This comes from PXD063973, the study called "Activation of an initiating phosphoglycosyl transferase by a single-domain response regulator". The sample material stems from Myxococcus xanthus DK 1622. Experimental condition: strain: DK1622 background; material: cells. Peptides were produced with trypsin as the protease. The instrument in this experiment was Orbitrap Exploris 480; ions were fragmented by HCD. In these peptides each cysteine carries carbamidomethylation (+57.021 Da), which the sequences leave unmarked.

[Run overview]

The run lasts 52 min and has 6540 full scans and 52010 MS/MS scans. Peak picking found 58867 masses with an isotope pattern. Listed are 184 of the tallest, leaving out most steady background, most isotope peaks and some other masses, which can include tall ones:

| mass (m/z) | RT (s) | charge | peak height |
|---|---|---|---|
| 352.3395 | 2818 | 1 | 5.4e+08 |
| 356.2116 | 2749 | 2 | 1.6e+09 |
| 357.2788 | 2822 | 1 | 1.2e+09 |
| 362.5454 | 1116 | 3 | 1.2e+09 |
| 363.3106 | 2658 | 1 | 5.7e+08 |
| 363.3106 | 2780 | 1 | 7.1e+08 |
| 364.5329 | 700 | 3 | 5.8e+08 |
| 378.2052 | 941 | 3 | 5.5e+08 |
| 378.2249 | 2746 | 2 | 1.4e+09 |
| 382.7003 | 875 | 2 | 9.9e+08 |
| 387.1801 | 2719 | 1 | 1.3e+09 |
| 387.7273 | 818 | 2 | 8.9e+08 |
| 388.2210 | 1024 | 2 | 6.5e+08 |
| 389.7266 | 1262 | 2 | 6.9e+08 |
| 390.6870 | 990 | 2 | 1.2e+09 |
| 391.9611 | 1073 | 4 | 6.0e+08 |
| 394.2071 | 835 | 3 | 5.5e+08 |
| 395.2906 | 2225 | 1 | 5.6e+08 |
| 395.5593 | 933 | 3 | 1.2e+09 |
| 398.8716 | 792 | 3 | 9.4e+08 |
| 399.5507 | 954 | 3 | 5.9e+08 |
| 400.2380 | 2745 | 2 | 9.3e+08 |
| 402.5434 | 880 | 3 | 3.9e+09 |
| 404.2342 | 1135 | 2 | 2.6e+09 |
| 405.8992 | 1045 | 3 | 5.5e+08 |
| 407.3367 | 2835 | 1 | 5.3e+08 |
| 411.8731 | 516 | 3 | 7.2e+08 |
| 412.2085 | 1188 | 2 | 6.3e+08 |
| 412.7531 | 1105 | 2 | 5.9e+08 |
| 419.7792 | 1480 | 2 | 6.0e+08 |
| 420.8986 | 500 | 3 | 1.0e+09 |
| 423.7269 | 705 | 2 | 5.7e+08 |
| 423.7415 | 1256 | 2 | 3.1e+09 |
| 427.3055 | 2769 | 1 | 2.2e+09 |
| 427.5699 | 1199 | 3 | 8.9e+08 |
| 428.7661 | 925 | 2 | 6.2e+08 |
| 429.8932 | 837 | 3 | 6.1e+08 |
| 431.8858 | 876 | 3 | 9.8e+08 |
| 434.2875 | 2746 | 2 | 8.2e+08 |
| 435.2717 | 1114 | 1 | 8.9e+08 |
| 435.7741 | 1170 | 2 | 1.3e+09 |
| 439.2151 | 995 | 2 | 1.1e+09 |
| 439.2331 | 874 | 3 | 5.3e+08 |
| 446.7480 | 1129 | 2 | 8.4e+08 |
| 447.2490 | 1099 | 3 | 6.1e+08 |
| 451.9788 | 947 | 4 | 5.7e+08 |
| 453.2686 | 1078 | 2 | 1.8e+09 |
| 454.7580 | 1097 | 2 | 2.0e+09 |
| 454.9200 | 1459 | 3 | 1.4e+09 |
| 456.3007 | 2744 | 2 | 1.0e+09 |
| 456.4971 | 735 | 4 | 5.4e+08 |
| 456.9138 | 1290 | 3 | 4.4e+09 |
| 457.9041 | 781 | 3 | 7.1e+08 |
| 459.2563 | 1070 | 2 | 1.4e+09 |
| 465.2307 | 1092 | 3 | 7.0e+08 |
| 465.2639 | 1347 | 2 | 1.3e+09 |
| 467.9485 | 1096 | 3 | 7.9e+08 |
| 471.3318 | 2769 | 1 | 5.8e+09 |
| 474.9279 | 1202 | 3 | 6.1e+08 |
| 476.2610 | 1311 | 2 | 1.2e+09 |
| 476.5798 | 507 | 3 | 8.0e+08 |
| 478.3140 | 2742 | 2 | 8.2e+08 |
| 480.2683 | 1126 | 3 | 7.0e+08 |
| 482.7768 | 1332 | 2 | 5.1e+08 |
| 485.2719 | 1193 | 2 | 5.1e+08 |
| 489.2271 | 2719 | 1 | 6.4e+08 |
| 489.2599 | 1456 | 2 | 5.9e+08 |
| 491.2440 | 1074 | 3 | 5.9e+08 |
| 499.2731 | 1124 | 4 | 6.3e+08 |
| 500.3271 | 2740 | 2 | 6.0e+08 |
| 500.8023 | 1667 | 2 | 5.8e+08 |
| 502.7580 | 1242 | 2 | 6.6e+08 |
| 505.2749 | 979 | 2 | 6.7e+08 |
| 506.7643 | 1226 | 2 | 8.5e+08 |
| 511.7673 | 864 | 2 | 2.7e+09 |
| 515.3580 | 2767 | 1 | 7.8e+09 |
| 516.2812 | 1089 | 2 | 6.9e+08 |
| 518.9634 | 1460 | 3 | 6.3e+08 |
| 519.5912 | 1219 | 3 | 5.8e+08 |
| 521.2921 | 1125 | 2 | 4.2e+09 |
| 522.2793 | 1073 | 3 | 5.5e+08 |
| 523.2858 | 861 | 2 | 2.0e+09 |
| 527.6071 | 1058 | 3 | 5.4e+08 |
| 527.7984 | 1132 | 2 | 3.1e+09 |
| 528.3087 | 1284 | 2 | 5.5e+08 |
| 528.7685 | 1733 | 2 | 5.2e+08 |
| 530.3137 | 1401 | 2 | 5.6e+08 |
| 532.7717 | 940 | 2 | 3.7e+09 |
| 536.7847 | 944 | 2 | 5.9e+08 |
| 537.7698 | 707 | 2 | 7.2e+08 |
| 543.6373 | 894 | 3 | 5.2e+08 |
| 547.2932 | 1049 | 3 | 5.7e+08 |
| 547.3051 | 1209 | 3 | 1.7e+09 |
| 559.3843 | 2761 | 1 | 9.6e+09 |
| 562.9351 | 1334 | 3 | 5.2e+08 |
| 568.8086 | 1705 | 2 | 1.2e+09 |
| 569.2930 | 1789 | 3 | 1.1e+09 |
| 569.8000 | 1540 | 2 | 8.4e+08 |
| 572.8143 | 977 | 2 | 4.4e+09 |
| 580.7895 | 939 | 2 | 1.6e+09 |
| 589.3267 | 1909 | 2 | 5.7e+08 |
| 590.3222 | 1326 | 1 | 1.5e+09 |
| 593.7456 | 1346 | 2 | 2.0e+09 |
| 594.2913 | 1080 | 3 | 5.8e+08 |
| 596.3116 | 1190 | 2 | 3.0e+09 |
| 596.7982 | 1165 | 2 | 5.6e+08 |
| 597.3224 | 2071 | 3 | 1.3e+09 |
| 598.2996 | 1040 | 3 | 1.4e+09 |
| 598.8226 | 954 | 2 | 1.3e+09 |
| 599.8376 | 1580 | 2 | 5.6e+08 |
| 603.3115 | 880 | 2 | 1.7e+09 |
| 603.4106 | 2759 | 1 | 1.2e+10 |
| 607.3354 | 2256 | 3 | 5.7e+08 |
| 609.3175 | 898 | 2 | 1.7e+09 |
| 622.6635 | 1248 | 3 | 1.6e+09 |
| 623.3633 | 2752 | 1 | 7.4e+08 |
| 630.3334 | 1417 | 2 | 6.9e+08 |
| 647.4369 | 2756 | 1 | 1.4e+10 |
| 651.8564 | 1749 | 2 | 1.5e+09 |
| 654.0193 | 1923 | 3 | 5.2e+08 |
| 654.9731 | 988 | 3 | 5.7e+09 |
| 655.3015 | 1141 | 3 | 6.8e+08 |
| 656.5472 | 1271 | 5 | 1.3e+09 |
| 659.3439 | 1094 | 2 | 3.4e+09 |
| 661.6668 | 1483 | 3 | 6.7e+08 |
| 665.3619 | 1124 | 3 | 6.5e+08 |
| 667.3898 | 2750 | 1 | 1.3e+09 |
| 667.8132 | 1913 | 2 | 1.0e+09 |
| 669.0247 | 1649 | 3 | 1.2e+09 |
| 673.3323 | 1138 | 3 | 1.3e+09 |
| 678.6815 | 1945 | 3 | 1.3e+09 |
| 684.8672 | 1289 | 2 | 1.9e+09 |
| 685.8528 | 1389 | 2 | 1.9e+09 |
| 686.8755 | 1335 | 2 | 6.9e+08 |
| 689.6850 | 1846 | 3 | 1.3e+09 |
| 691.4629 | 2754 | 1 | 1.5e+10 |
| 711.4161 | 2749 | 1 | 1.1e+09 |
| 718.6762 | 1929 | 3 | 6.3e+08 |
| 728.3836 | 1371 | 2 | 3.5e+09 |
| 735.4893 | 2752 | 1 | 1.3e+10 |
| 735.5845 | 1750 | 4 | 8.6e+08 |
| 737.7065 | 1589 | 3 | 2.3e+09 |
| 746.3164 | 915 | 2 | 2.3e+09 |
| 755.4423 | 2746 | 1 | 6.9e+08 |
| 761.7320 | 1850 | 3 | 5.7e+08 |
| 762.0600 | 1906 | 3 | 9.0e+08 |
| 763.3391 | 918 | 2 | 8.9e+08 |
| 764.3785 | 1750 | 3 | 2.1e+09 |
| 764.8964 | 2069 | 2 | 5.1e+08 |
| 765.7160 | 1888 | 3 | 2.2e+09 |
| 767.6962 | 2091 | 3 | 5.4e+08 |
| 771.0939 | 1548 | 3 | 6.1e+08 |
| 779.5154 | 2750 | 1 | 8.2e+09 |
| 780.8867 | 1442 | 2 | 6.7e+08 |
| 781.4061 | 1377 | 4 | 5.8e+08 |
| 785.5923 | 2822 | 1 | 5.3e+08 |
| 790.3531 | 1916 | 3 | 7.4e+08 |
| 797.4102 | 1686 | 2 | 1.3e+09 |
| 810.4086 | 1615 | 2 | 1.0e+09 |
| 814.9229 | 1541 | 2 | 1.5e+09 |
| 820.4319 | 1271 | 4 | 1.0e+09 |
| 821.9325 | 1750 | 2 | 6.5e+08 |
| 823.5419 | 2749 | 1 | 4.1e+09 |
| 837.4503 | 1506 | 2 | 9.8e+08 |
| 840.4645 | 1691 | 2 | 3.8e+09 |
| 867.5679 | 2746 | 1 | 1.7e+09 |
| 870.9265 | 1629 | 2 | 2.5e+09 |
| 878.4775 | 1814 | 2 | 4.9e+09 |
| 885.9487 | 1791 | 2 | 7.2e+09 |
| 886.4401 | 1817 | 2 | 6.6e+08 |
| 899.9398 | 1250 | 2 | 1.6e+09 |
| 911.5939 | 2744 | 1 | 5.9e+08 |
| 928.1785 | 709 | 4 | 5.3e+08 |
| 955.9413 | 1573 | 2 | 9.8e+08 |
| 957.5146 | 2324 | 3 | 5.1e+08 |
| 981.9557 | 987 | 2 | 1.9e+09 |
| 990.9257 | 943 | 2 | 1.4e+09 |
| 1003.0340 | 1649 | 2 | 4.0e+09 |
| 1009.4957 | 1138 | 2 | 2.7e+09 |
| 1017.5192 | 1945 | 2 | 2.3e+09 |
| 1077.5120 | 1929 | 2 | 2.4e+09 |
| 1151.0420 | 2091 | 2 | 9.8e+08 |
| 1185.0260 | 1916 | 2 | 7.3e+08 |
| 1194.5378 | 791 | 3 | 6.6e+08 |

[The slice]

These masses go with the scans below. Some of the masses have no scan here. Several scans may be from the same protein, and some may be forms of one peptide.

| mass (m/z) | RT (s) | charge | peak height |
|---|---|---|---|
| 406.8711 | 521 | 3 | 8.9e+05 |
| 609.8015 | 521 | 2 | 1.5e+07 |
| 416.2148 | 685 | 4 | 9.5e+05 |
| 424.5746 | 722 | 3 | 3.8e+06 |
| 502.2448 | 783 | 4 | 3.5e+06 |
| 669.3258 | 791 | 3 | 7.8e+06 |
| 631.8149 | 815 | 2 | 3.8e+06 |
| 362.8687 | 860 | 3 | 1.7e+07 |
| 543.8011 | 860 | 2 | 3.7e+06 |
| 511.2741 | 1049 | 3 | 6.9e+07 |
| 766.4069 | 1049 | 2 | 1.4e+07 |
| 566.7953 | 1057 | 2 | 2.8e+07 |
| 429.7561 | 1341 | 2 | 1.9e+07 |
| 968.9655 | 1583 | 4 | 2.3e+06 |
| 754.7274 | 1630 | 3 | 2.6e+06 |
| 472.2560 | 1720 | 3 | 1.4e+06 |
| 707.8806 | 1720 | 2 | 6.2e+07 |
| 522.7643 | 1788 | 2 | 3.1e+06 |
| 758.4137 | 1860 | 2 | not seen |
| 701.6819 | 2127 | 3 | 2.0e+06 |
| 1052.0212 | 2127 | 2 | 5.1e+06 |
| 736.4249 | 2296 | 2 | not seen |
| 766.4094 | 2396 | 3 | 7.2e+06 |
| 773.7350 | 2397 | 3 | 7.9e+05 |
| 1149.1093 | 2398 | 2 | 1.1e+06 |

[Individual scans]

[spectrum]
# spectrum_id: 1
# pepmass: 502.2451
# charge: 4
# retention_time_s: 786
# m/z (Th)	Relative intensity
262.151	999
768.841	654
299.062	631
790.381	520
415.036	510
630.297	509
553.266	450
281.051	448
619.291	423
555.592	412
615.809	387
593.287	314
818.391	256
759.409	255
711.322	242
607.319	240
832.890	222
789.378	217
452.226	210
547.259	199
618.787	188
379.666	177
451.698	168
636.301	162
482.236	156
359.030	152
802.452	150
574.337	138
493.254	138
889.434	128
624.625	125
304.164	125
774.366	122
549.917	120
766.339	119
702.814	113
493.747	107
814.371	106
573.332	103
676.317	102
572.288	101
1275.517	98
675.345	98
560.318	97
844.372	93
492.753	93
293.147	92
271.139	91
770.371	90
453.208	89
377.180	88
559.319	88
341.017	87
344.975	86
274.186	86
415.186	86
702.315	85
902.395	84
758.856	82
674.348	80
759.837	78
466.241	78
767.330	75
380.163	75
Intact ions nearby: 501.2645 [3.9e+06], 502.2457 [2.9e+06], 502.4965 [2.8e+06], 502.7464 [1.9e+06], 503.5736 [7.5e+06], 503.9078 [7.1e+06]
Ions assigned: 262.151: y2, 377.180: y3, 453.208: y7++, 553.266: y9++, 618.787: y10++, 711.322: y12++, 768.841: y13++, 832.890: y14++, 555.592: y14+++, 889.434: y15++, 593.287: y15+++, 636.301: y16+++, 702.315: y12-H2O++, 702.814: y12-NH3++, 759.837: y13-H2O++, 492.753: b9-H2O++
Likeliest peptide: VEIKDGQMTVQREDDSR
Estimated probability: 99%
Close rivals: none
Protein: Large ribosomal subunit protein uL6 (rplF, Q1D760)

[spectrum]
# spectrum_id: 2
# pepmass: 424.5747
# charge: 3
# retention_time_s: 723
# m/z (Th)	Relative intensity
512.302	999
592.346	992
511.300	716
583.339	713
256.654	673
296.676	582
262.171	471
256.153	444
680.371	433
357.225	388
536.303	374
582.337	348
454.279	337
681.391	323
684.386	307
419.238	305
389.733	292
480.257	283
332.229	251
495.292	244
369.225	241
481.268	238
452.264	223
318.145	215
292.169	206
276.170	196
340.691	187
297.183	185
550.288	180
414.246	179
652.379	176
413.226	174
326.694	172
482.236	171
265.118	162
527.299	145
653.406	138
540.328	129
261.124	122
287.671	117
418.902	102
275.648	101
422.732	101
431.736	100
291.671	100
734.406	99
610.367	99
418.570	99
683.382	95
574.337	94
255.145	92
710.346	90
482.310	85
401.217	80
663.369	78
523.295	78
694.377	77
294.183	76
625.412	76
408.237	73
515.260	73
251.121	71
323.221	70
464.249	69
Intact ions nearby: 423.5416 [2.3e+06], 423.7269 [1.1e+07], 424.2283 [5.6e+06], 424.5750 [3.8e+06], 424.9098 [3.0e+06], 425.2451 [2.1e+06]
Ions assigned: 332.229: y3, 495.292: y4, 592.346: y5, 296.676: y5++, 536.303: y9++, 357.225: b3, 454.279: b4, 276.170: b5++, 680.371: b6, 340.691: b6++, 401.217: y7-NH3++, 527.299: y9-H2O++, 652.379: a6, 418.570: prec-H2O+++, 418.902: prec-NH3+++, 480.257: int(RPPE)
Likeliest peptide: SLRPPEPYKGK
Estimated probability: 99%
Close rivals: none
Protein: Large ribosomal subunit protein uL6 (rplF, Q1D760)

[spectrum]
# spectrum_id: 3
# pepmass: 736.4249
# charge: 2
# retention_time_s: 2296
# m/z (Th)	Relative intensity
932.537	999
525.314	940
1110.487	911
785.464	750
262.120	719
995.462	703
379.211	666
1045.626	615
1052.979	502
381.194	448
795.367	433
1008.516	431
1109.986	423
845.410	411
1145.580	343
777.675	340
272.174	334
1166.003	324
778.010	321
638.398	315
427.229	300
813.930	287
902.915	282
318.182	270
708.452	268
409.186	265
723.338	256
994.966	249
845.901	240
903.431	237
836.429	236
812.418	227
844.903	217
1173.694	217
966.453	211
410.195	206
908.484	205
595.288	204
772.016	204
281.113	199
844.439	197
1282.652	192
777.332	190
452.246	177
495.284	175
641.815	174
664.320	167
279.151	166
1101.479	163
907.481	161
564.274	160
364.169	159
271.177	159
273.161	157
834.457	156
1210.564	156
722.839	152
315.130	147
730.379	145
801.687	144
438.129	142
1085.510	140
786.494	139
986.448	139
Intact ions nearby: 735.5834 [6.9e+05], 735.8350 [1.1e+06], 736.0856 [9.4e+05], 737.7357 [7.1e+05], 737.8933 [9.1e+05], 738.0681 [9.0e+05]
Ions assigned: 272.174: y2, 525.314: y5, 638.398: y6, 785.464: y7, 932.537: y8, 1045.626: y9, 1173.694: y10, 427.229: b5, 834.457: b8, 410.195: b5-NH3
Likeliest peptide: LGGAQLFFLPGVPR
Estimated probability: 99%
Close rivals: none
Protein: CinA-like protein (MXAN_1438, Q1DCC8)
Likely interfering peptide: GFGFIAQDDGGADVFCHHTAIQTDGFR (4+), giving 262.120: b3, 379.211: y3, 409.186: b4, 595.288: y5, 723.338: y6, 836.429: y7, 1008.516: y9, 1145.580: y10

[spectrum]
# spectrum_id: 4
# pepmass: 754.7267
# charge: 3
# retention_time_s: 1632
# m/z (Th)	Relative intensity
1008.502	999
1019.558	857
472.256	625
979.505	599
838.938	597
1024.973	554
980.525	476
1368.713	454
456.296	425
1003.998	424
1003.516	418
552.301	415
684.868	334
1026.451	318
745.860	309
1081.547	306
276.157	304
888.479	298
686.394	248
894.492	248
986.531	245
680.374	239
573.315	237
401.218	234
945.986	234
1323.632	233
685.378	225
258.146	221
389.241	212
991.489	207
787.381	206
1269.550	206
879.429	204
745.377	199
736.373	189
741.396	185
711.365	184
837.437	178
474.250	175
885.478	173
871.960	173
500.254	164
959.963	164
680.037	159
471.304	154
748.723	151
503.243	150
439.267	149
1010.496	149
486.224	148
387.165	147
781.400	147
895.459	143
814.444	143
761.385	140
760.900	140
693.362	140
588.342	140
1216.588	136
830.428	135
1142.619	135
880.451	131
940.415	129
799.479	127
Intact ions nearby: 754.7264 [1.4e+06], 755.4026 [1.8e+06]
Ions assigned: 471.304: y4, 814.444: y7, 885.478: y8, 986.531: y9, 1142.619: y11, 1368.713: y13, 684.868: y13++, 741.396: y14++, 871.960: y16++, 1019.558: y19++, 680.037: y19+++, 781.400: b7, 894.492: b8, 838.938: b16++, 830.428: b16-NH3++, 258.146: int(GVT), 472.256: int(FNLP), 680.374: y19+++ M+1
Likeliest peptide: SHPVVFNLPEGVTAEVDKAPR
Estimated probability: 90%
Close rivals: none
Protein: Large ribosomal subunit protein uL6 (rplF, Q1D760)

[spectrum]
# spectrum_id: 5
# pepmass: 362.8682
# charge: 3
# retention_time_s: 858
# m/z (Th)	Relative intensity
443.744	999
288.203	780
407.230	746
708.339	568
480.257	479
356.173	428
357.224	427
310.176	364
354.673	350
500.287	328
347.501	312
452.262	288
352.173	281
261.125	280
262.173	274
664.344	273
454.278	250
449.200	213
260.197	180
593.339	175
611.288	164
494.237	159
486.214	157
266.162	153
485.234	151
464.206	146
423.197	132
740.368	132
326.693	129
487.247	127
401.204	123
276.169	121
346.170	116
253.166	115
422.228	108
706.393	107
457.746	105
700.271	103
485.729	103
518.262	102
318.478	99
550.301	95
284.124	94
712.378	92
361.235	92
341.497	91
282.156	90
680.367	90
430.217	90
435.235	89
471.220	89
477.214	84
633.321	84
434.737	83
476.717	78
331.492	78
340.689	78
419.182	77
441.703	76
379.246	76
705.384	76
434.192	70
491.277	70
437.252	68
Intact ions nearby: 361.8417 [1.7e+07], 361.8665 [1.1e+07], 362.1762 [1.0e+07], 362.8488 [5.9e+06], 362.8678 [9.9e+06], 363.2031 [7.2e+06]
Against scan 2, the neutral mass is about 185.12 Da lighter. The peaks in common include that scan's b3, b4, b5++, b6 and b6++. Moved by the same mass, divided by the ion's charge: that scan's y4 to 310.176 (y2 here), y5 to 407.230 (y3 here), y9++ to 443.744 (y7++ here).
Ions assigned: 310.176: y2, 407.230: y3, 633.321: y5, 443.744: y7++, 500.287: y8++, 357.224: b3, 454.278: b4, 276.169: b5++, 680.367: b6, 340.689: b6++, 518.262: y4-H2O, 434.737: y7-H2O++, 435.235: y7-NH3++, 491.277: y8-H2O++, 437.252: b4-NH3, 480.257: int(RPPE)
Likeliest peptide: SLRPPEPYK
Estimated probability: 99%
Close rivals: none
Protein: Large ribosomal subunit protein uL6 (rplF, Q1D760)

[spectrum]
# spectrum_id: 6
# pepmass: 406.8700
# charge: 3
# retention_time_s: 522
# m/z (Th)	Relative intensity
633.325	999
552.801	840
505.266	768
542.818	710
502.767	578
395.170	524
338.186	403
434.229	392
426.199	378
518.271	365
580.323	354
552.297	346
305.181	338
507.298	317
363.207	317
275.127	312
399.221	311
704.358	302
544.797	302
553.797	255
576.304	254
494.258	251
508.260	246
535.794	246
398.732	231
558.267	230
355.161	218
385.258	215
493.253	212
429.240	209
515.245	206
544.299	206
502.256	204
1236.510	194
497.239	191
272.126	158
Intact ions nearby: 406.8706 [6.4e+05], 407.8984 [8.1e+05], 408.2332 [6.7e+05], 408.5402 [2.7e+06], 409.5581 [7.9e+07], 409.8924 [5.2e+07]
Ions assigned: 305.181: y3, 434.229: y4, 505.266: y5, 576.304: y6, 633.325: y7, 704.358: y8, 515.245: b6, 355.161: b4-H2O, 426.199: b5-H2O, 497.239: b6-H2O, 272.126: int(AAE)
Likeliest peptide: EATAAAAGAAEASK
Estimated probability: 90%
Close rivals: none
Protein: Frizzy aggregation protein FrzCD (frzCD, P43500)

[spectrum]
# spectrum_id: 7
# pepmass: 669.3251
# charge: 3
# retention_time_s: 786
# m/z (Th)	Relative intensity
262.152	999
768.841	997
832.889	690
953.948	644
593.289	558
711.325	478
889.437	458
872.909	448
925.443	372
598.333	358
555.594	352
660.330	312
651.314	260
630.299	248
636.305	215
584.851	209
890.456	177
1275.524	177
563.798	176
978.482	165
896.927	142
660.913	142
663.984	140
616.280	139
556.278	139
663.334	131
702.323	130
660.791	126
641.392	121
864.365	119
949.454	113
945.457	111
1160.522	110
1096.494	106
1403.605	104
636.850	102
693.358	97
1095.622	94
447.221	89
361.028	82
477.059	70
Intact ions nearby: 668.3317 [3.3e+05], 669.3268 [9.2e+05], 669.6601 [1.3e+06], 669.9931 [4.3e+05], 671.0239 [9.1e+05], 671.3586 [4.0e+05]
The same neutral mass as scan 1, at another charge and at about the same time. Shared peaks include that scan's y2, y12++, y13++, y14++, y14+++, y15++, y15+++ and y16+++.
Ions assigned: 262.152: y2, 711.325: y12++, 768.841: y13++, 832.889: y14++, 555.594: y14+++, 889.437: y15++, 593.289: y15+++, 953.948: y16++, 636.305: y16+++, 693.358: b12++, 872.909: b15++, 702.323: y12-H2O++, 663.334: prec-H2O+++
Likeliest peptide: VEIKDGQMTVQREDDSR
Estimated probability: 90%
Close rivals: none
Protein: Large ribosomal subunit protein uL6 (rplF, Q1D760)

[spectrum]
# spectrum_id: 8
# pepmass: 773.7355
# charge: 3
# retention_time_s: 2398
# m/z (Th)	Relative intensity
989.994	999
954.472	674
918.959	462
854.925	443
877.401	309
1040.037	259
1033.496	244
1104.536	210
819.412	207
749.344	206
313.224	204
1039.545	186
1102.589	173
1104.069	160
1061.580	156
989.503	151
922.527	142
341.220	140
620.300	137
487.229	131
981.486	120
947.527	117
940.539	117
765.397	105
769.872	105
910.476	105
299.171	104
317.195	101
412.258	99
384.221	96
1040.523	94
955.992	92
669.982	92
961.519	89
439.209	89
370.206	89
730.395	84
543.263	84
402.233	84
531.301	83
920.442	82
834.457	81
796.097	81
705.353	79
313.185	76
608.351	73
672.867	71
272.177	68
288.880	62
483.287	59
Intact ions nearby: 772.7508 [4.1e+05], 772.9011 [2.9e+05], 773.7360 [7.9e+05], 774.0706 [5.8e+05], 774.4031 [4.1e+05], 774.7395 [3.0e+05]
Ions assigned: 317.195: y3, 620.300: y6, 749.344: y7, 877.401: y8, 439.209: y8++, 1033.496: y10, 1104.536: y11, 769.872: y15++, 819.412: y16++, 854.925: y17++, 918.959: y18++, 954.472: y19++, 989.994: y20++, 1039.545: y21++, 341.220: b4, 412.258: b5, 483.287: b6, 989.503: b11, 1102.589: b12, 981.486: y20-NH3++, 313.224: a4, 299.171: int(QAV)
Likeliest peptide: LGAVAAQAVEGILAGVQETSDAAR plus a sodium ion in place of a proton (+21.982 Da), site not determined
Estimated probability: 90%
Close rivals: none
Protein: Frizzy aggregation protein FrzCD (frzCD, P43500)

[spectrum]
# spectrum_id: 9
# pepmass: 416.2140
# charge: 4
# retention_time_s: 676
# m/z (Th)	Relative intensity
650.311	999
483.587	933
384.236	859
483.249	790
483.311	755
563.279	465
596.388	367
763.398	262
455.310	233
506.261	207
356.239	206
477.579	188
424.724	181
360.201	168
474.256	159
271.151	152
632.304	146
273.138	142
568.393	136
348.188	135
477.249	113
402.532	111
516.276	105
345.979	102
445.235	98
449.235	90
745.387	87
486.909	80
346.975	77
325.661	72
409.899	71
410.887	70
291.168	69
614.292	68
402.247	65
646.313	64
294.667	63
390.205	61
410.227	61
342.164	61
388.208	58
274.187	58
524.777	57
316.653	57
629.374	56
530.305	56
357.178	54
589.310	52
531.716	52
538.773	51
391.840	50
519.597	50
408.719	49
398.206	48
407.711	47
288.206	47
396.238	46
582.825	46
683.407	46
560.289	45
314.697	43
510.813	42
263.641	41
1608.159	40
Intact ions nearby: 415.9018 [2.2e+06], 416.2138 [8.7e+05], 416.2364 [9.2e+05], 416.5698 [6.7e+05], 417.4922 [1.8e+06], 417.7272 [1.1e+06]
Ions assigned: 360.201: y5++, 424.724: y6++, 474.256: y7++, 524.777: y8++, 589.310: y9++, 445.235: y10+++, 483.249: y11+++, 516.276: y12+++, 614.292: b5, 407.711: b7++, 483.587: y11+++ M+1
Likeliest peptide: DVNRETVEYQRPR
Estimated probability: 99%
Close rivals: none
Protein: Acetyltransferase, GNAT family (MXAN_6182, Q1CZ60)

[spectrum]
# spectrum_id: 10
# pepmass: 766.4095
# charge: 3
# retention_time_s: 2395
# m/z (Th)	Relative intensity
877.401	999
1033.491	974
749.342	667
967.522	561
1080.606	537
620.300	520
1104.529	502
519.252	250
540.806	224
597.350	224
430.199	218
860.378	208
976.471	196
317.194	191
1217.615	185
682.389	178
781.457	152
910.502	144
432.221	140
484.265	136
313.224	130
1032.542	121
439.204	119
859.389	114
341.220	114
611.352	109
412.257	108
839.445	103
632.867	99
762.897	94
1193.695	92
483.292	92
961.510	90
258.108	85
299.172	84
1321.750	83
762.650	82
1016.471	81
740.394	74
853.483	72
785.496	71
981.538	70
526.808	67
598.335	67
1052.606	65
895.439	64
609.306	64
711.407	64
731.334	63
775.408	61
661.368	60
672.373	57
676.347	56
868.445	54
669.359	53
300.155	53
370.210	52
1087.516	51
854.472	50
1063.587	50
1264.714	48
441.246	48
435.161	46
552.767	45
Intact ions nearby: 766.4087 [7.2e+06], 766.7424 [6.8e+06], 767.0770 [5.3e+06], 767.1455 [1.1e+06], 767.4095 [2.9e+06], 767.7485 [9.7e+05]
Relative to scan 8, the neutral mass is about 21.98 Da lighter. The peaks in common include that scan's b6, y3, y6, y7, y8, y8++, y10 and y11. Moved by the same mass: scan 8's b11 to 967.522, b12 to 1080.606.
Ions assigned: 317.194: y3, 432.221: y4, 519.252: y5, 620.300: y6, 749.342: y7, 877.401: y8, 439.204: y8++, 976.471: y9, 1033.491: y10, 1104.529: y11, 552.767: y11++, 1217.615: y12, 609.306: y12++, 341.220: b4, 412.257: b5, 483.292: b6, 611.352: b7, 682.389: b8, 781.457: b9, 910.502: b10, 967.522: b11, 1080.606: b12, 1193.695: b13, 1321.750: b15, 731.334: y7-H2O, 859.389: y8-H2O, 860.378: y8-NH3, 430.199: y8-H2O++, 1016.471: y10-NH3, 1063.587: b12-NH3, 313.224: a4, 1052.606: a12, 258.108: int(QE), 299.172: int(QAV), 300.155: int(AVE), 370.210: int(VAAQ)
Likeliest peptide: LGAVAAQAVEGILAGVQETSDAAR
Estimated probability: 99%
Close rivals: none
Protein: Frizzy aggregation protein FrzCD (frzCD, P43500)

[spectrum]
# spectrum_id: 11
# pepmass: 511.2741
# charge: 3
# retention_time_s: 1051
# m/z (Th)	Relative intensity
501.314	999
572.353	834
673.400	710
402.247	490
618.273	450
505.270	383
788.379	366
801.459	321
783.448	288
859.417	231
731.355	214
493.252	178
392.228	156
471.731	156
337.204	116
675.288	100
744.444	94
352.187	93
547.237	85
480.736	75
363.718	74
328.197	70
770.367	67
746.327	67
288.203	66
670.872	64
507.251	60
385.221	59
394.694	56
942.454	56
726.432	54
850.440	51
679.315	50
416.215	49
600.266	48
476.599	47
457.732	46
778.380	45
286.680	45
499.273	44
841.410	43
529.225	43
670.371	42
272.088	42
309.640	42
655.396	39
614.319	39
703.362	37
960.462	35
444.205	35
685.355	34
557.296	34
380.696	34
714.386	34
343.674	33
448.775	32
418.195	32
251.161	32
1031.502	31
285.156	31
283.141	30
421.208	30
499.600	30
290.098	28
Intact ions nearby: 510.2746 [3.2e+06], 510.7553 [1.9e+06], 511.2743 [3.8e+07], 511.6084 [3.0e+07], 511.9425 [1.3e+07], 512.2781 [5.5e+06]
Ions assigned: 288.203: y2, 402.247: y3, 501.314: y4, 251.161: y4++, 572.353: y5, 286.680: y5++, 673.400: y6, 337.204: y6++, 744.444: y7, 801.459: y8, 290.098: b3, 418.195: b4, 547.237: b5, 618.273: b6, 309.640: b6++, 731.355: b7, 788.379: b8, 394.694: b8++, 859.417: b9, 960.462: b10, 480.736: b10++, 1031.502: b11, 385.221: y3-NH3, 328.197: y6-H2O++, 726.432: y7-H2O, 363.718: y7-H2O++, 783.448: y8-H2O, 392.228: y8-H2O++, 448.775: y9-H2O++, 670.371: y13-H2O++, 714.386: y14-NH3++, 272.088: b3-H2O, 529.225: b5-H2O, 600.266: b6-H2O, 770.367: b8-H2O, 841.410: b9-H2O, 421.208: b9-H2O++, 942.454: b10-H2O, 471.731: b10-H2O++, 507.251: b11-H2O++, 703.362: a7, 505.270: prec-H2O+++, 285.156: int(AVN), 670.872: y13-H2O++ M+1
Likeliest peptide: SSDKEALGATAVNIR
Estimated probability: 99%
Close rivals: none
Protein: Large ribosomal subunit protein uL6 (rplF, Q1D760)

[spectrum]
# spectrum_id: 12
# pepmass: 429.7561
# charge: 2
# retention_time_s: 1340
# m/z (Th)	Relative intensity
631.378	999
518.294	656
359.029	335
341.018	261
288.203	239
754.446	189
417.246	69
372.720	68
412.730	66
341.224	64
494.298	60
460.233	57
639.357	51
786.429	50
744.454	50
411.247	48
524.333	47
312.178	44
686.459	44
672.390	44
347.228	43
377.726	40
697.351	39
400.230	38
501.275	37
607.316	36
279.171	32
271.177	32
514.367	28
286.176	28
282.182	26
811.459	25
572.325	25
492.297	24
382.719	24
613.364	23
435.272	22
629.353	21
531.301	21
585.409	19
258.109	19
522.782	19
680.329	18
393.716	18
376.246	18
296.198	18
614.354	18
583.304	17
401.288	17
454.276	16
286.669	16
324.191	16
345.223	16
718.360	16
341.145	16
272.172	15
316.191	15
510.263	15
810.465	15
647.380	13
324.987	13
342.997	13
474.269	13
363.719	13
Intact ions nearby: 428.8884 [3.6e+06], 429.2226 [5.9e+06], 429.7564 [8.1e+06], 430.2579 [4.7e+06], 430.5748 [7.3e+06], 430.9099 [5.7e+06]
Ions assigned: 288.203: y2, 417.246: y3, 518.294: y4, 631.378: y5, 316.191: y5++, 271.177: y2-NH3, 613.364: y5-H2O, 614.354: y5-NH3, 324.191: b3-NH3
Likeliest peptide: NLITEIR
Estimated probability: 99%
Close rivals: none
Protein: Frizzy aggregation protein FrzCD (frzCD, P43500)
Likely interfering peptide: IEAGEFDLVHR (3+), giving 312.178: y2, 411.247: y3, 524.333: y4, 639.357: y5, 786.429: y6

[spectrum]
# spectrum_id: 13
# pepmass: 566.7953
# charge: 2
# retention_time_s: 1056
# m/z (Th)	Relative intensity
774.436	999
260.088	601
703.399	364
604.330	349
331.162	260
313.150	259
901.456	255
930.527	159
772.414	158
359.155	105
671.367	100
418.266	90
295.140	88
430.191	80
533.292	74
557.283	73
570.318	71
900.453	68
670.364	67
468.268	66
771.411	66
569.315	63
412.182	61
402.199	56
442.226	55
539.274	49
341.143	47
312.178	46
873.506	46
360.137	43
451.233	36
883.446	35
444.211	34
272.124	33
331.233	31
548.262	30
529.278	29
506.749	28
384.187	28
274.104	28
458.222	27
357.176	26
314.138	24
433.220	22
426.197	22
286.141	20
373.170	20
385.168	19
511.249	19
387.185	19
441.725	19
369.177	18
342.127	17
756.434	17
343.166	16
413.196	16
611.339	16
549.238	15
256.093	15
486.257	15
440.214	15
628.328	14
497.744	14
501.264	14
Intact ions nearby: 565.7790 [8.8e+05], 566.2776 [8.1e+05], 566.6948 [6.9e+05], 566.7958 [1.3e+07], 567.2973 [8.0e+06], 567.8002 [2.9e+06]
Ions assigned: 331.233: y3, 418.266: y4, 533.292: y5, 604.330: y6, 703.399: y7, 774.436: y8, 873.506: y9, 930.527: y10, 260.088: b3, 359.155: b4, 430.191: b5, 341.143: b4-H2O, 412.182: b5-H2O, 511.249: b6-H2O, 331.162: a4, 402.199: a5, 256.093: int(ADS-H2O), 272.124: int(DGV), 274.104: int(ADS), 286.141: int(VAD), 357.176: int(AVAD), 373.170: int(VADS), 387.185: int(ADSI)
Likeliest peptide: SDGVAVADSIAK
Estimated probability: 99%
Close rivals: none
Protein: Frizzy aggregation protein FrzCD (frzCD, P43500)

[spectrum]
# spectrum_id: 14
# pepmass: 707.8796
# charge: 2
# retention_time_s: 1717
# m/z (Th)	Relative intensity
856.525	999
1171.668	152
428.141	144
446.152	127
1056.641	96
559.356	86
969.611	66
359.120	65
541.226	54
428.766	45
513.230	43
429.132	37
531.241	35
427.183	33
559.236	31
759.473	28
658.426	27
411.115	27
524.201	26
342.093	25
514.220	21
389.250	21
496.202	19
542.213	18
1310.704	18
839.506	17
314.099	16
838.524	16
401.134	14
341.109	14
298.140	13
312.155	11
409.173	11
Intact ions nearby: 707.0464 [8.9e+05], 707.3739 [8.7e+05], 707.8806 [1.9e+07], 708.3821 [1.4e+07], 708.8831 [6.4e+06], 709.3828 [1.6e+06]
Ions assigned: 389.250: y3, 559.356: y5, 658.426: y6, 759.473: y7, 856.525: y8, 428.766: y8++, 969.611: y9, 1056.641: y10, 1171.668: y11, 359.120: b3, 446.152: b4, 559.236: b5, 839.506: y8-NH3, 341.109: b3-H2O, 342.093: b3-NH3, 428.141: b4-H2O, 541.226: b5-H2O, 542.213: b5-NH3, 531.241: a5
Likeliest peptide: NEDSLPTVGLTLR
Estimated probability: 99%
Close rivals: none
Protein: Large ribosomal subunit protein uL6 (rplF, Q1D760)

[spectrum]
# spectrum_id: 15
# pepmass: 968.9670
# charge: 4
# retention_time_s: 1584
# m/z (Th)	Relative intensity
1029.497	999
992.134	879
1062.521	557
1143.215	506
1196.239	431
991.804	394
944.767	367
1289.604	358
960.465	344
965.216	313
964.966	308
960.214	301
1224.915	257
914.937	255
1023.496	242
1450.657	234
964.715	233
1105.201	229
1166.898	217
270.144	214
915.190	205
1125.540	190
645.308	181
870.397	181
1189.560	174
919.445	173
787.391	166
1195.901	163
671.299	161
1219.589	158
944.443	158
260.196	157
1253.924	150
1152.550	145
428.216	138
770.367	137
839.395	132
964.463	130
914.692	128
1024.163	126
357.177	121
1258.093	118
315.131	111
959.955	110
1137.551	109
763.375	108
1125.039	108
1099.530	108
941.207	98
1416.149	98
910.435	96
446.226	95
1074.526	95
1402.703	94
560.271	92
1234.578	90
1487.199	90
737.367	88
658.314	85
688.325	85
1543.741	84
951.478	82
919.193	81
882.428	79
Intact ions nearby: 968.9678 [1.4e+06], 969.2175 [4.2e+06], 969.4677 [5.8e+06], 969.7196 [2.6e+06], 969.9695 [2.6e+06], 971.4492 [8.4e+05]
Ions assigned: 260.196: y2, 1023.496: y9, 1152.550: y10, 1289.604: y11, 645.308: y11++, 1402.703: y12, 737.367: y13++, 1074.526: y20++, 1125.039: y21++, 1189.560: y22++, 1258.093: y23++, 1416.149: y26++, 944.443: y26+++, 1487.199: y28++, 991.804: y28+++, 1543.741: y29++, 1029.497: y29+++, 1062.521: y30+++, 1105.201: y31+++, 1143.215: y32+++, 1166.898: y33+++, 1195.901: y34+++, 1224.915: y35+++, 1253.924: y36+++, 446.226: b5, 560.271: b6, 688.325: b7, 787.391: b8, 270.144: b3-H2O, 357.177: b4-H2O, 428.216: b5-H2O, 671.299: b7-NH3, 770.367: b8-NH3, 964.463: prec-H2O++++, 964.715: prec-NH3++++, 964.966: prec-NH3++++ M+1, 965.216: prec-NH3++++ M+2, 992.134: y28+++ M+1, 1125.540: y21++ M+1, 1196.239: y34+++ M+1
Likeliest peptide: LSSSANQVLAASTQHETSSTEQAAAIHETTATMEELK
Estimated probability: 99%
Close rivals: none
Protein: Frizzy aggregation protein FrzCD (frzCD, P43500)

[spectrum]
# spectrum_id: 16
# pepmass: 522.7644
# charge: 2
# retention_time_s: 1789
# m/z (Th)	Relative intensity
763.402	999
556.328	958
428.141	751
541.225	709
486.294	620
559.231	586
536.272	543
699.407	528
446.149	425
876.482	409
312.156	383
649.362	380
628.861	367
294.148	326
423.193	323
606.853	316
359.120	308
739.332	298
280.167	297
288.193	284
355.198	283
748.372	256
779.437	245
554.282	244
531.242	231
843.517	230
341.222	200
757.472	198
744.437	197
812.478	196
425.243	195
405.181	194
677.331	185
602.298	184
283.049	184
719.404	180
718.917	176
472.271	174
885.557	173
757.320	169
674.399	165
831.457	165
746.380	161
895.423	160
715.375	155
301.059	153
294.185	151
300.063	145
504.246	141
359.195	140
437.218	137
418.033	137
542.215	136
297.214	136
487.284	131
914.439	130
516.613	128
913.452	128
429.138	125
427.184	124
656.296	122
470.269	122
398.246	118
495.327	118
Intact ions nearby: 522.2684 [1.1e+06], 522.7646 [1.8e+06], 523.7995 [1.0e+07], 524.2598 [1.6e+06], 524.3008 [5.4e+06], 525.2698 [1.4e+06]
Compared with scan 14, the neutral mass is about 370.23 Da lighter. Shared peaks include that scan's b3, b4 and b5. Shifted by that mass: scan 14's y6 to 288.193 (y3 here), y8 to 486.294 (y5 here).
Ions assigned: 288.193: y3, 486.294: y5, 359.120: b3, 446.149: b4, 559.231: b5, 656.296: b6, 428.141: b4-H2O, 541.225: b5-H2O, 542.215: b5-NH3, 739.332: b7-H2O, 895.423: b9-H2O, 531.242: a5, 355.198: int(PTVG)
Likeliest peptide: NEDSLPTVGL
Estimated probability: 98%
Close rivals: none
Protein: Large ribosomal subunit protein uL6 (rplF, Q1D760)

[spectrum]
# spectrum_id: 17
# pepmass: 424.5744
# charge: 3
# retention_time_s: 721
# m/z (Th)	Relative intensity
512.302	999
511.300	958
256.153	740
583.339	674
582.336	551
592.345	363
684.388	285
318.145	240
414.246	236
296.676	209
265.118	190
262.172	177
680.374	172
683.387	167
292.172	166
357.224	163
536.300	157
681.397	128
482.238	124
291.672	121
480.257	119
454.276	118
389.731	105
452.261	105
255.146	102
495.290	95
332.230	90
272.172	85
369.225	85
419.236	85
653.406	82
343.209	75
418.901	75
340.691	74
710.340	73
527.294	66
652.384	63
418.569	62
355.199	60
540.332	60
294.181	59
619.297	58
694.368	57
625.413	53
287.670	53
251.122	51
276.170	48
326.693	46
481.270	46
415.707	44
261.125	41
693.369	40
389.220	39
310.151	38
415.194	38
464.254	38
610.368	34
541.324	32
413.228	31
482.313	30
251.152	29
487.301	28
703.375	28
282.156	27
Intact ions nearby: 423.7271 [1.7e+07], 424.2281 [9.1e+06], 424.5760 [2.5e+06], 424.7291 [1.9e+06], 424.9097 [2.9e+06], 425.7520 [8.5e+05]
The same precursor as scan 2 and at about the same time. Shared peaks include scan 2's b5++, b6, b6++, y3, y4, y5, y5++ and y9++.
Ions assigned: 332.230: y3, 495.290: y4, 592.345: y5, 296.676: y5++, 536.300: y9++, 357.224: b3, 454.276: b4, 276.170: b5++, 680.374: b6, 340.691: b6++, 389.220: b7++, 703.375: y6-H2O, 527.294: y9-H2O++, 418.569: prec-H2O+++, 418.901: prec-NH3+++, 419.236: prec-NH3+++ M+1
Likeliest peptide: SLRPPEPYKGK
Estimated probability: 99%
Close rivals: none
Protein: Large ribosomal subunit protein uL6 (rplF, Q1D760)

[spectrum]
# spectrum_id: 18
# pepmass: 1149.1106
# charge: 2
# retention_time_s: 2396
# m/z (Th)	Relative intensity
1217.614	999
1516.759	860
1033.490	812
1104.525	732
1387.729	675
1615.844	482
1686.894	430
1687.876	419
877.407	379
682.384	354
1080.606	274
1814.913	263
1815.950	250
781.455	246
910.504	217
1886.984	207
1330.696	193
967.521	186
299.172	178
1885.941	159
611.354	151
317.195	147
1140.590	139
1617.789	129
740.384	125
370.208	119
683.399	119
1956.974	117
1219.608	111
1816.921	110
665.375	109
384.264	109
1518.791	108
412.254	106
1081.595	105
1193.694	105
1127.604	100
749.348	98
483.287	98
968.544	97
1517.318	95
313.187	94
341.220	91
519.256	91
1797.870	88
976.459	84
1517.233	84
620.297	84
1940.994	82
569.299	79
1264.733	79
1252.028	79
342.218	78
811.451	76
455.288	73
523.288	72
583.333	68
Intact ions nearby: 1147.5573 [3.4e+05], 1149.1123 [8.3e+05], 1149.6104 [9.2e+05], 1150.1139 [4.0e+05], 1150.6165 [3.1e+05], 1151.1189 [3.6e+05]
Same neutral mass as scan 10, in a different charge state and at about the same time. Recurring here: scan 10's y5, y6, y7, y8, y9, y10, y11 and y12.
Ions assigned: 317.195: y3, 519.256: y5, 620.297: y6, 749.348: y7, 877.407: y8, 976.459: y9, 1033.490: y10, 1104.525: y11, 1217.614: y12, 1330.696: y13, 1387.729: y14, 1516.759: y15, 1615.844: y16, 1686.894: y17, 1814.913: y18, 1885.941: y19, 1956.974: y20, 341.220: b4, 412.254: b5, 483.287: b6, 611.354: b7, 682.384: b8, 781.455: b9, 910.504: b10, 967.521: b11, 1080.606: b12, 1193.694: b13, 1264.733: b14, 1797.870: y18-NH3, 665.375: b8-NH3, 1140.590: prec-NH3++, 299.172: int(QAV), 313.187: int(AVAA), 370.208: int(VAAQ)
Likeliest peptide: LGAVAAQAVEGILAGVQETSDAAR
Estimated probability: 99%
Close rivals: none
Protein: Frizzy aggregation protein FrzCD (frzCD, P43500)

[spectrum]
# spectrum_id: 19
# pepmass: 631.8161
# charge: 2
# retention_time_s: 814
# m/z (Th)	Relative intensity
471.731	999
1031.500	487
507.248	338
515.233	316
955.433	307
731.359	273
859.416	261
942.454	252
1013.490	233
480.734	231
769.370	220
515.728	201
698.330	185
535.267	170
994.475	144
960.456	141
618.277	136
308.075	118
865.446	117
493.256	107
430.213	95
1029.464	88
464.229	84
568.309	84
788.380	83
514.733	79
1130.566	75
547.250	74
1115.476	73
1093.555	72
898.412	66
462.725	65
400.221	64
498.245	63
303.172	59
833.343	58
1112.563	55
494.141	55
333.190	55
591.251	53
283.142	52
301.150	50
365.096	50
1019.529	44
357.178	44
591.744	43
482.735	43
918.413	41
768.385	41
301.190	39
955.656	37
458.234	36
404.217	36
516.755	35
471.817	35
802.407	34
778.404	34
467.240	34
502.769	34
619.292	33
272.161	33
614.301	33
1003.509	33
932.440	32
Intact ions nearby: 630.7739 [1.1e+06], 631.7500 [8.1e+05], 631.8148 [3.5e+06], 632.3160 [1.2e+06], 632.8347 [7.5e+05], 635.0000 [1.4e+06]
Compared with scan 11, this peptide measures about 269.18 Da lighter. Recurring here: that scan's b6, b7, b8, b9, b10, b10++ and b11. Moved by the same mass: that scan's y6 to 404.217 (y4 here).
Ions assigned: 404.217: y4, 618.277: b6, 731.359: b7, 788.380: b8, 859.416: b9, 430.213: b9++, 960.456: b10, 480.734: b10++, 1031.500: b11, 1130.566: b12, 357.178: b7-H2O++, 942.454: b10-H2O, 471.731: b10-H2O++, 1013.490: b11-H2O, 507.248: b11-H2O++, 1112.563: b12-H2O, 1003.509: a11, 272.161: int(TAV), 301.150: int(GATA)
Likeliest peptide: SSDKEALGATAVN
Estimated probability: 99%
Close rivals: none
Protein: Large ribosomal subunit protein uL6 (rplF, Q1D760)

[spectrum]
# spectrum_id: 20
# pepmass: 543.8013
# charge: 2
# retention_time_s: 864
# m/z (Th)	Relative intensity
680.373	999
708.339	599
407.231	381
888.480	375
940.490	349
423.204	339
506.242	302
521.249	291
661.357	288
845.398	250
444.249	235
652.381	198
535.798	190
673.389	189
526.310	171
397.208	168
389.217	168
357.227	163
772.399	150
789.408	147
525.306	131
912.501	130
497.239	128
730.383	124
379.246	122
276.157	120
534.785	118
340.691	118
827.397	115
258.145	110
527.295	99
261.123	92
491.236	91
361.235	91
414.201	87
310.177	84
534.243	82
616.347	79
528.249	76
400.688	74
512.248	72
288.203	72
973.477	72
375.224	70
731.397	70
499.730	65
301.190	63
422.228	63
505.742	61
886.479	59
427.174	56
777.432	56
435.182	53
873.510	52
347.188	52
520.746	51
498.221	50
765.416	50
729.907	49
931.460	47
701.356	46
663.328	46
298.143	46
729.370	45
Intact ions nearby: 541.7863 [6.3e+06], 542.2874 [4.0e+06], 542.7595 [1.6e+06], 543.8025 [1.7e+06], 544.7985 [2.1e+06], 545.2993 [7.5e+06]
Same neutral mass as scan 5, in a different charge state and at about the same time. Recurring here: scan 5's b3, b6, b6++, y2 and y3.
Ions assigned: 310.177: y2, 407.231: y3, 730.383: y6, 886.479: y7, 357.227: b3, 680.373: b6, 340.691: b6++, 777.432: b7, 389.217: b7++, 940.490: b8, 652.381: a6, 912.501: a8
Likeliest peptide: SLRPPEPYK
Estimated probability: 98%
Close rivals: none
Protein: Large ribosomal subunit protein uL6 (rplF, Q1D760)

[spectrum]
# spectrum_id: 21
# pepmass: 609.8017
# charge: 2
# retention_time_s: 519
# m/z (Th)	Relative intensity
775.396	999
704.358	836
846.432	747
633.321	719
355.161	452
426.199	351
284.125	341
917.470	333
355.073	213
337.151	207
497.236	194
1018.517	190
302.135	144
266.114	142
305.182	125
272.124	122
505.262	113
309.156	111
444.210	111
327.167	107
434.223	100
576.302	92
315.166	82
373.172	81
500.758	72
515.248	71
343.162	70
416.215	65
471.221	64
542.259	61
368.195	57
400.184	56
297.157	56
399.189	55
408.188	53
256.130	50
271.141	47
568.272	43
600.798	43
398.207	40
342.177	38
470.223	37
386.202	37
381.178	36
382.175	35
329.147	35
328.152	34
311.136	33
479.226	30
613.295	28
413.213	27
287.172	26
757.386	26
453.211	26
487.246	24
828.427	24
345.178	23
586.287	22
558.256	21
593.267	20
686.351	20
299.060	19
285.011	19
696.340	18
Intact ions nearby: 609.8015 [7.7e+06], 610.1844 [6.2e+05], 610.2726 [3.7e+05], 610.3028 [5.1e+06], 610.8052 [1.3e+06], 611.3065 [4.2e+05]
Same neutral mass as scan 6, at another charge and at about the same time. The peaks in common include scan 6's b6, y3, y4, y5, y6, y7 and y8.
Ions assigned: 305.182: y3, 434.223: y4, 505.262: y5, 576.302: y6, 633.321: y7, 704.358: y8, 775.396: y9, 846.432: y10, 917.470: y11, 1018.517: y12, 302.135: b3, 373.172: b4, 444.210: b5, 515.248: b6, 586.287: b7, 287.172: y3-H2O, 416.215: y4-H2O, 686.351: y8-H2O, 757.386: y9-H2O, 828.427: y10-H2O, 500.758: y12-H2O++, 284.125: b3-H2O, 355.161: b4-H2O, 426.199: b5-H2O, 497.236: b6-H2O, 568.272: b7-H2O, 345.178: a4, 600.798: prec-H2O++, 271.141: int(AAAG), 272.124: int(AAE), 315.166: int(ATAA), 329.147: int(GAAE), 343.162: int(AAEA)
Likeliest peptide: EATAAAAGAAEASK
Estimated probability: 99%
Close rivals: none
Protein: Frizzy aggregation protein FrzCD (frzCD, P43500)

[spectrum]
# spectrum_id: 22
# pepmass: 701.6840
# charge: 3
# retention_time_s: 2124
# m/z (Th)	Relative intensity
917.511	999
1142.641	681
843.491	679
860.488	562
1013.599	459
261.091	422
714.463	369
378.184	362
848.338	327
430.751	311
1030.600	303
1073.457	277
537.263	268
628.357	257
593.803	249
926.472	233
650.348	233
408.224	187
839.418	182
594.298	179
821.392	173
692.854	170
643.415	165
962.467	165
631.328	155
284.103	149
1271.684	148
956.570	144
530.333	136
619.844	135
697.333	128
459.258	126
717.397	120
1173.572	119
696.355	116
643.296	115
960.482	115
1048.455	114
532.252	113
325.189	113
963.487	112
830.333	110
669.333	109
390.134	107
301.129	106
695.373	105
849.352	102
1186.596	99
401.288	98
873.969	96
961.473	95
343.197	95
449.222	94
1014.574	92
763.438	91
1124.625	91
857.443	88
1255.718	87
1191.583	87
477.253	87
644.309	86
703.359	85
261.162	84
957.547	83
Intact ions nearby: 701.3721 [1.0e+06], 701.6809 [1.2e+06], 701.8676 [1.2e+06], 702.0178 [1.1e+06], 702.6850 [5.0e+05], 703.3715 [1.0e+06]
Ions assigned: 408.224: y4, 537.263: y5, 650.348: y6, 763.438: y7, 860.488: y8, 430.751: y8++, 917.511: y9, 459.258: y9++, 1030.600: y10, 1255.718: y12, 628.357: y12++, 301.129: b2, 848.338: b7, 1073.457: b9, 619.844: y12-NH3++, 284.103: b2-NH3, 830.333: b7-H2O
Likeliest peptide: WNTTTEDPQLGPLLEGFGK
Estimated probability: 99%
Close rivals: none
Protein: Frizzy aggregation protein FrzCD (frzCD, P43500)

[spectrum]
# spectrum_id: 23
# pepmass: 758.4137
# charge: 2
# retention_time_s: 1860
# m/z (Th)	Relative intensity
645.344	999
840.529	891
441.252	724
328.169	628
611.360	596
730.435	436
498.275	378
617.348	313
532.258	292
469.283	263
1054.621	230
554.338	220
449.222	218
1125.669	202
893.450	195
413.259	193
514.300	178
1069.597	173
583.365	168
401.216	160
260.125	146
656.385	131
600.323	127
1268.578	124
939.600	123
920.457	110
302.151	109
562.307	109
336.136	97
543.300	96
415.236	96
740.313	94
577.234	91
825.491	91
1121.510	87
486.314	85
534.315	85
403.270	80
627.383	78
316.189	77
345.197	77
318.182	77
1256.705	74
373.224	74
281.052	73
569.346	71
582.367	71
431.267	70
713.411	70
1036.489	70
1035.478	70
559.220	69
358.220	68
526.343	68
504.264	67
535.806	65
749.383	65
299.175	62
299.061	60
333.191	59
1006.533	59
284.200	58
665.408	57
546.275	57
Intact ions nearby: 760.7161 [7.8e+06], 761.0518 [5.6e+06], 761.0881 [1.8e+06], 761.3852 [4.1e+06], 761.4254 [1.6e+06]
Ions assigned: 333.191: y3, 840.529: y8, 939.600: y9, 1054.621: y10, 1125.669: y11, 1256.705: y12, 260.125: b3, 577.234: b6, 415.236: y4-NH3, 514.300: y5-NH3, 627.383: y6-NH3, 554.338: y11-H2O++, 559.220: b6-H2O
Likeliest peptide: SATMADVPVLVVSAR
Estimated probability: 90%
Close rivals: none
Protein: Response regulator (MXAN_7420, Q1CVP7)

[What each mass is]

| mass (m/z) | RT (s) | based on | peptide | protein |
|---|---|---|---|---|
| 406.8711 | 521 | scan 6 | EATAAAAGAAEASK | frzCD |
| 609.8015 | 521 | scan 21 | EATAAAAGAAEASK | frzCD |
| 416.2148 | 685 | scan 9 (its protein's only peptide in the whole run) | DVNRETVEYQRPR | Acetyltransferase, GNAT family (Q1CZ60) (rests on one peptide) |
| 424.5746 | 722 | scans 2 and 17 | SLRPPEPYKGK | rplF |
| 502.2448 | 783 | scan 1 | VEIKDGQMTVQREDDSR | rplF |
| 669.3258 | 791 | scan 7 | VEIKDGQMTVQREDDSR | rplF |
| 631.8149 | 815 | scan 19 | SSDKEALGATAVN | rplF |
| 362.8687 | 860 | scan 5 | SLRPPEPYK | rplF |
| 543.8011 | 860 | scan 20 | SLRPPEPYK | rplF |
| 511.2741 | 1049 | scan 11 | SSDKEALGATAVNIR | rplF |
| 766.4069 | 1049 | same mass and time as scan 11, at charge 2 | SSDKEALGATAVNIR | rplF |
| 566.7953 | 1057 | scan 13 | SDGVAVADSIAK | frzCD |
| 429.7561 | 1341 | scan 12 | NLITEIR | frzCD |
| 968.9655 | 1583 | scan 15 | LSSSANQVLAASTQHETSSTEQAAAIHETTATMEELK | frzCD |
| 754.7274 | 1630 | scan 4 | SHPVVFNLPEGVTAEVDKAPR | rplF |
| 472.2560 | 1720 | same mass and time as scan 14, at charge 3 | NEDSLPTVGLTLR | rplF |
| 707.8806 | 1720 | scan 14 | NEDSLPTVGLTLR | rplF |
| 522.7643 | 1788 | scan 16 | NEDSLPTVGL | rplF |
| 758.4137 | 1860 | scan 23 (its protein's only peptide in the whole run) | SATMADVPVLVVSAR | Response regulator (Q1CVP7) (rests on one peptide) |
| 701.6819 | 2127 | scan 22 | WNTTTEDPQLGPLLEGFGK | frzCD |
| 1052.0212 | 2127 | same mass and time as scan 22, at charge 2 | WNTTTEDPQLGPLLEGFGK | frzCD |
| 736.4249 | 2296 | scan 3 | LGGAQLFFLPGVPR | MXAN_1438 |
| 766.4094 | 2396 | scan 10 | LGAVAAQAVEGILAGVQETSDAAR | frzCD |
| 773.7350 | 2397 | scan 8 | LGAVAAQAVEGILAGVQETSDAAR with a sodium ion in place of a proton (+21.982 Da) (unlocalised) | frzCD |
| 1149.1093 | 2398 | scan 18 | LGAVAAQAVEGILAGVQETSDAAR | frzCD |

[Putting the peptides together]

- Scans 1, 2, 4, 5, 7, 11, 14, 16, 17, 19 and 20: 8 peptides of Large ribosomal subunit protein uL6 (rplF, Q1D760). These scans cover residues 43-59 and 110-169 of its 188 residues.
- Scans 6, 8, 10, 12, 13, 15, 18, 21 and 22: 6 peptides of Frizzy aggregation protein FrzCD (frzCD, P43500). These scans cover residues 111-129, 148-184, 227-238, 304-324 and 333-356 of its 417 residues.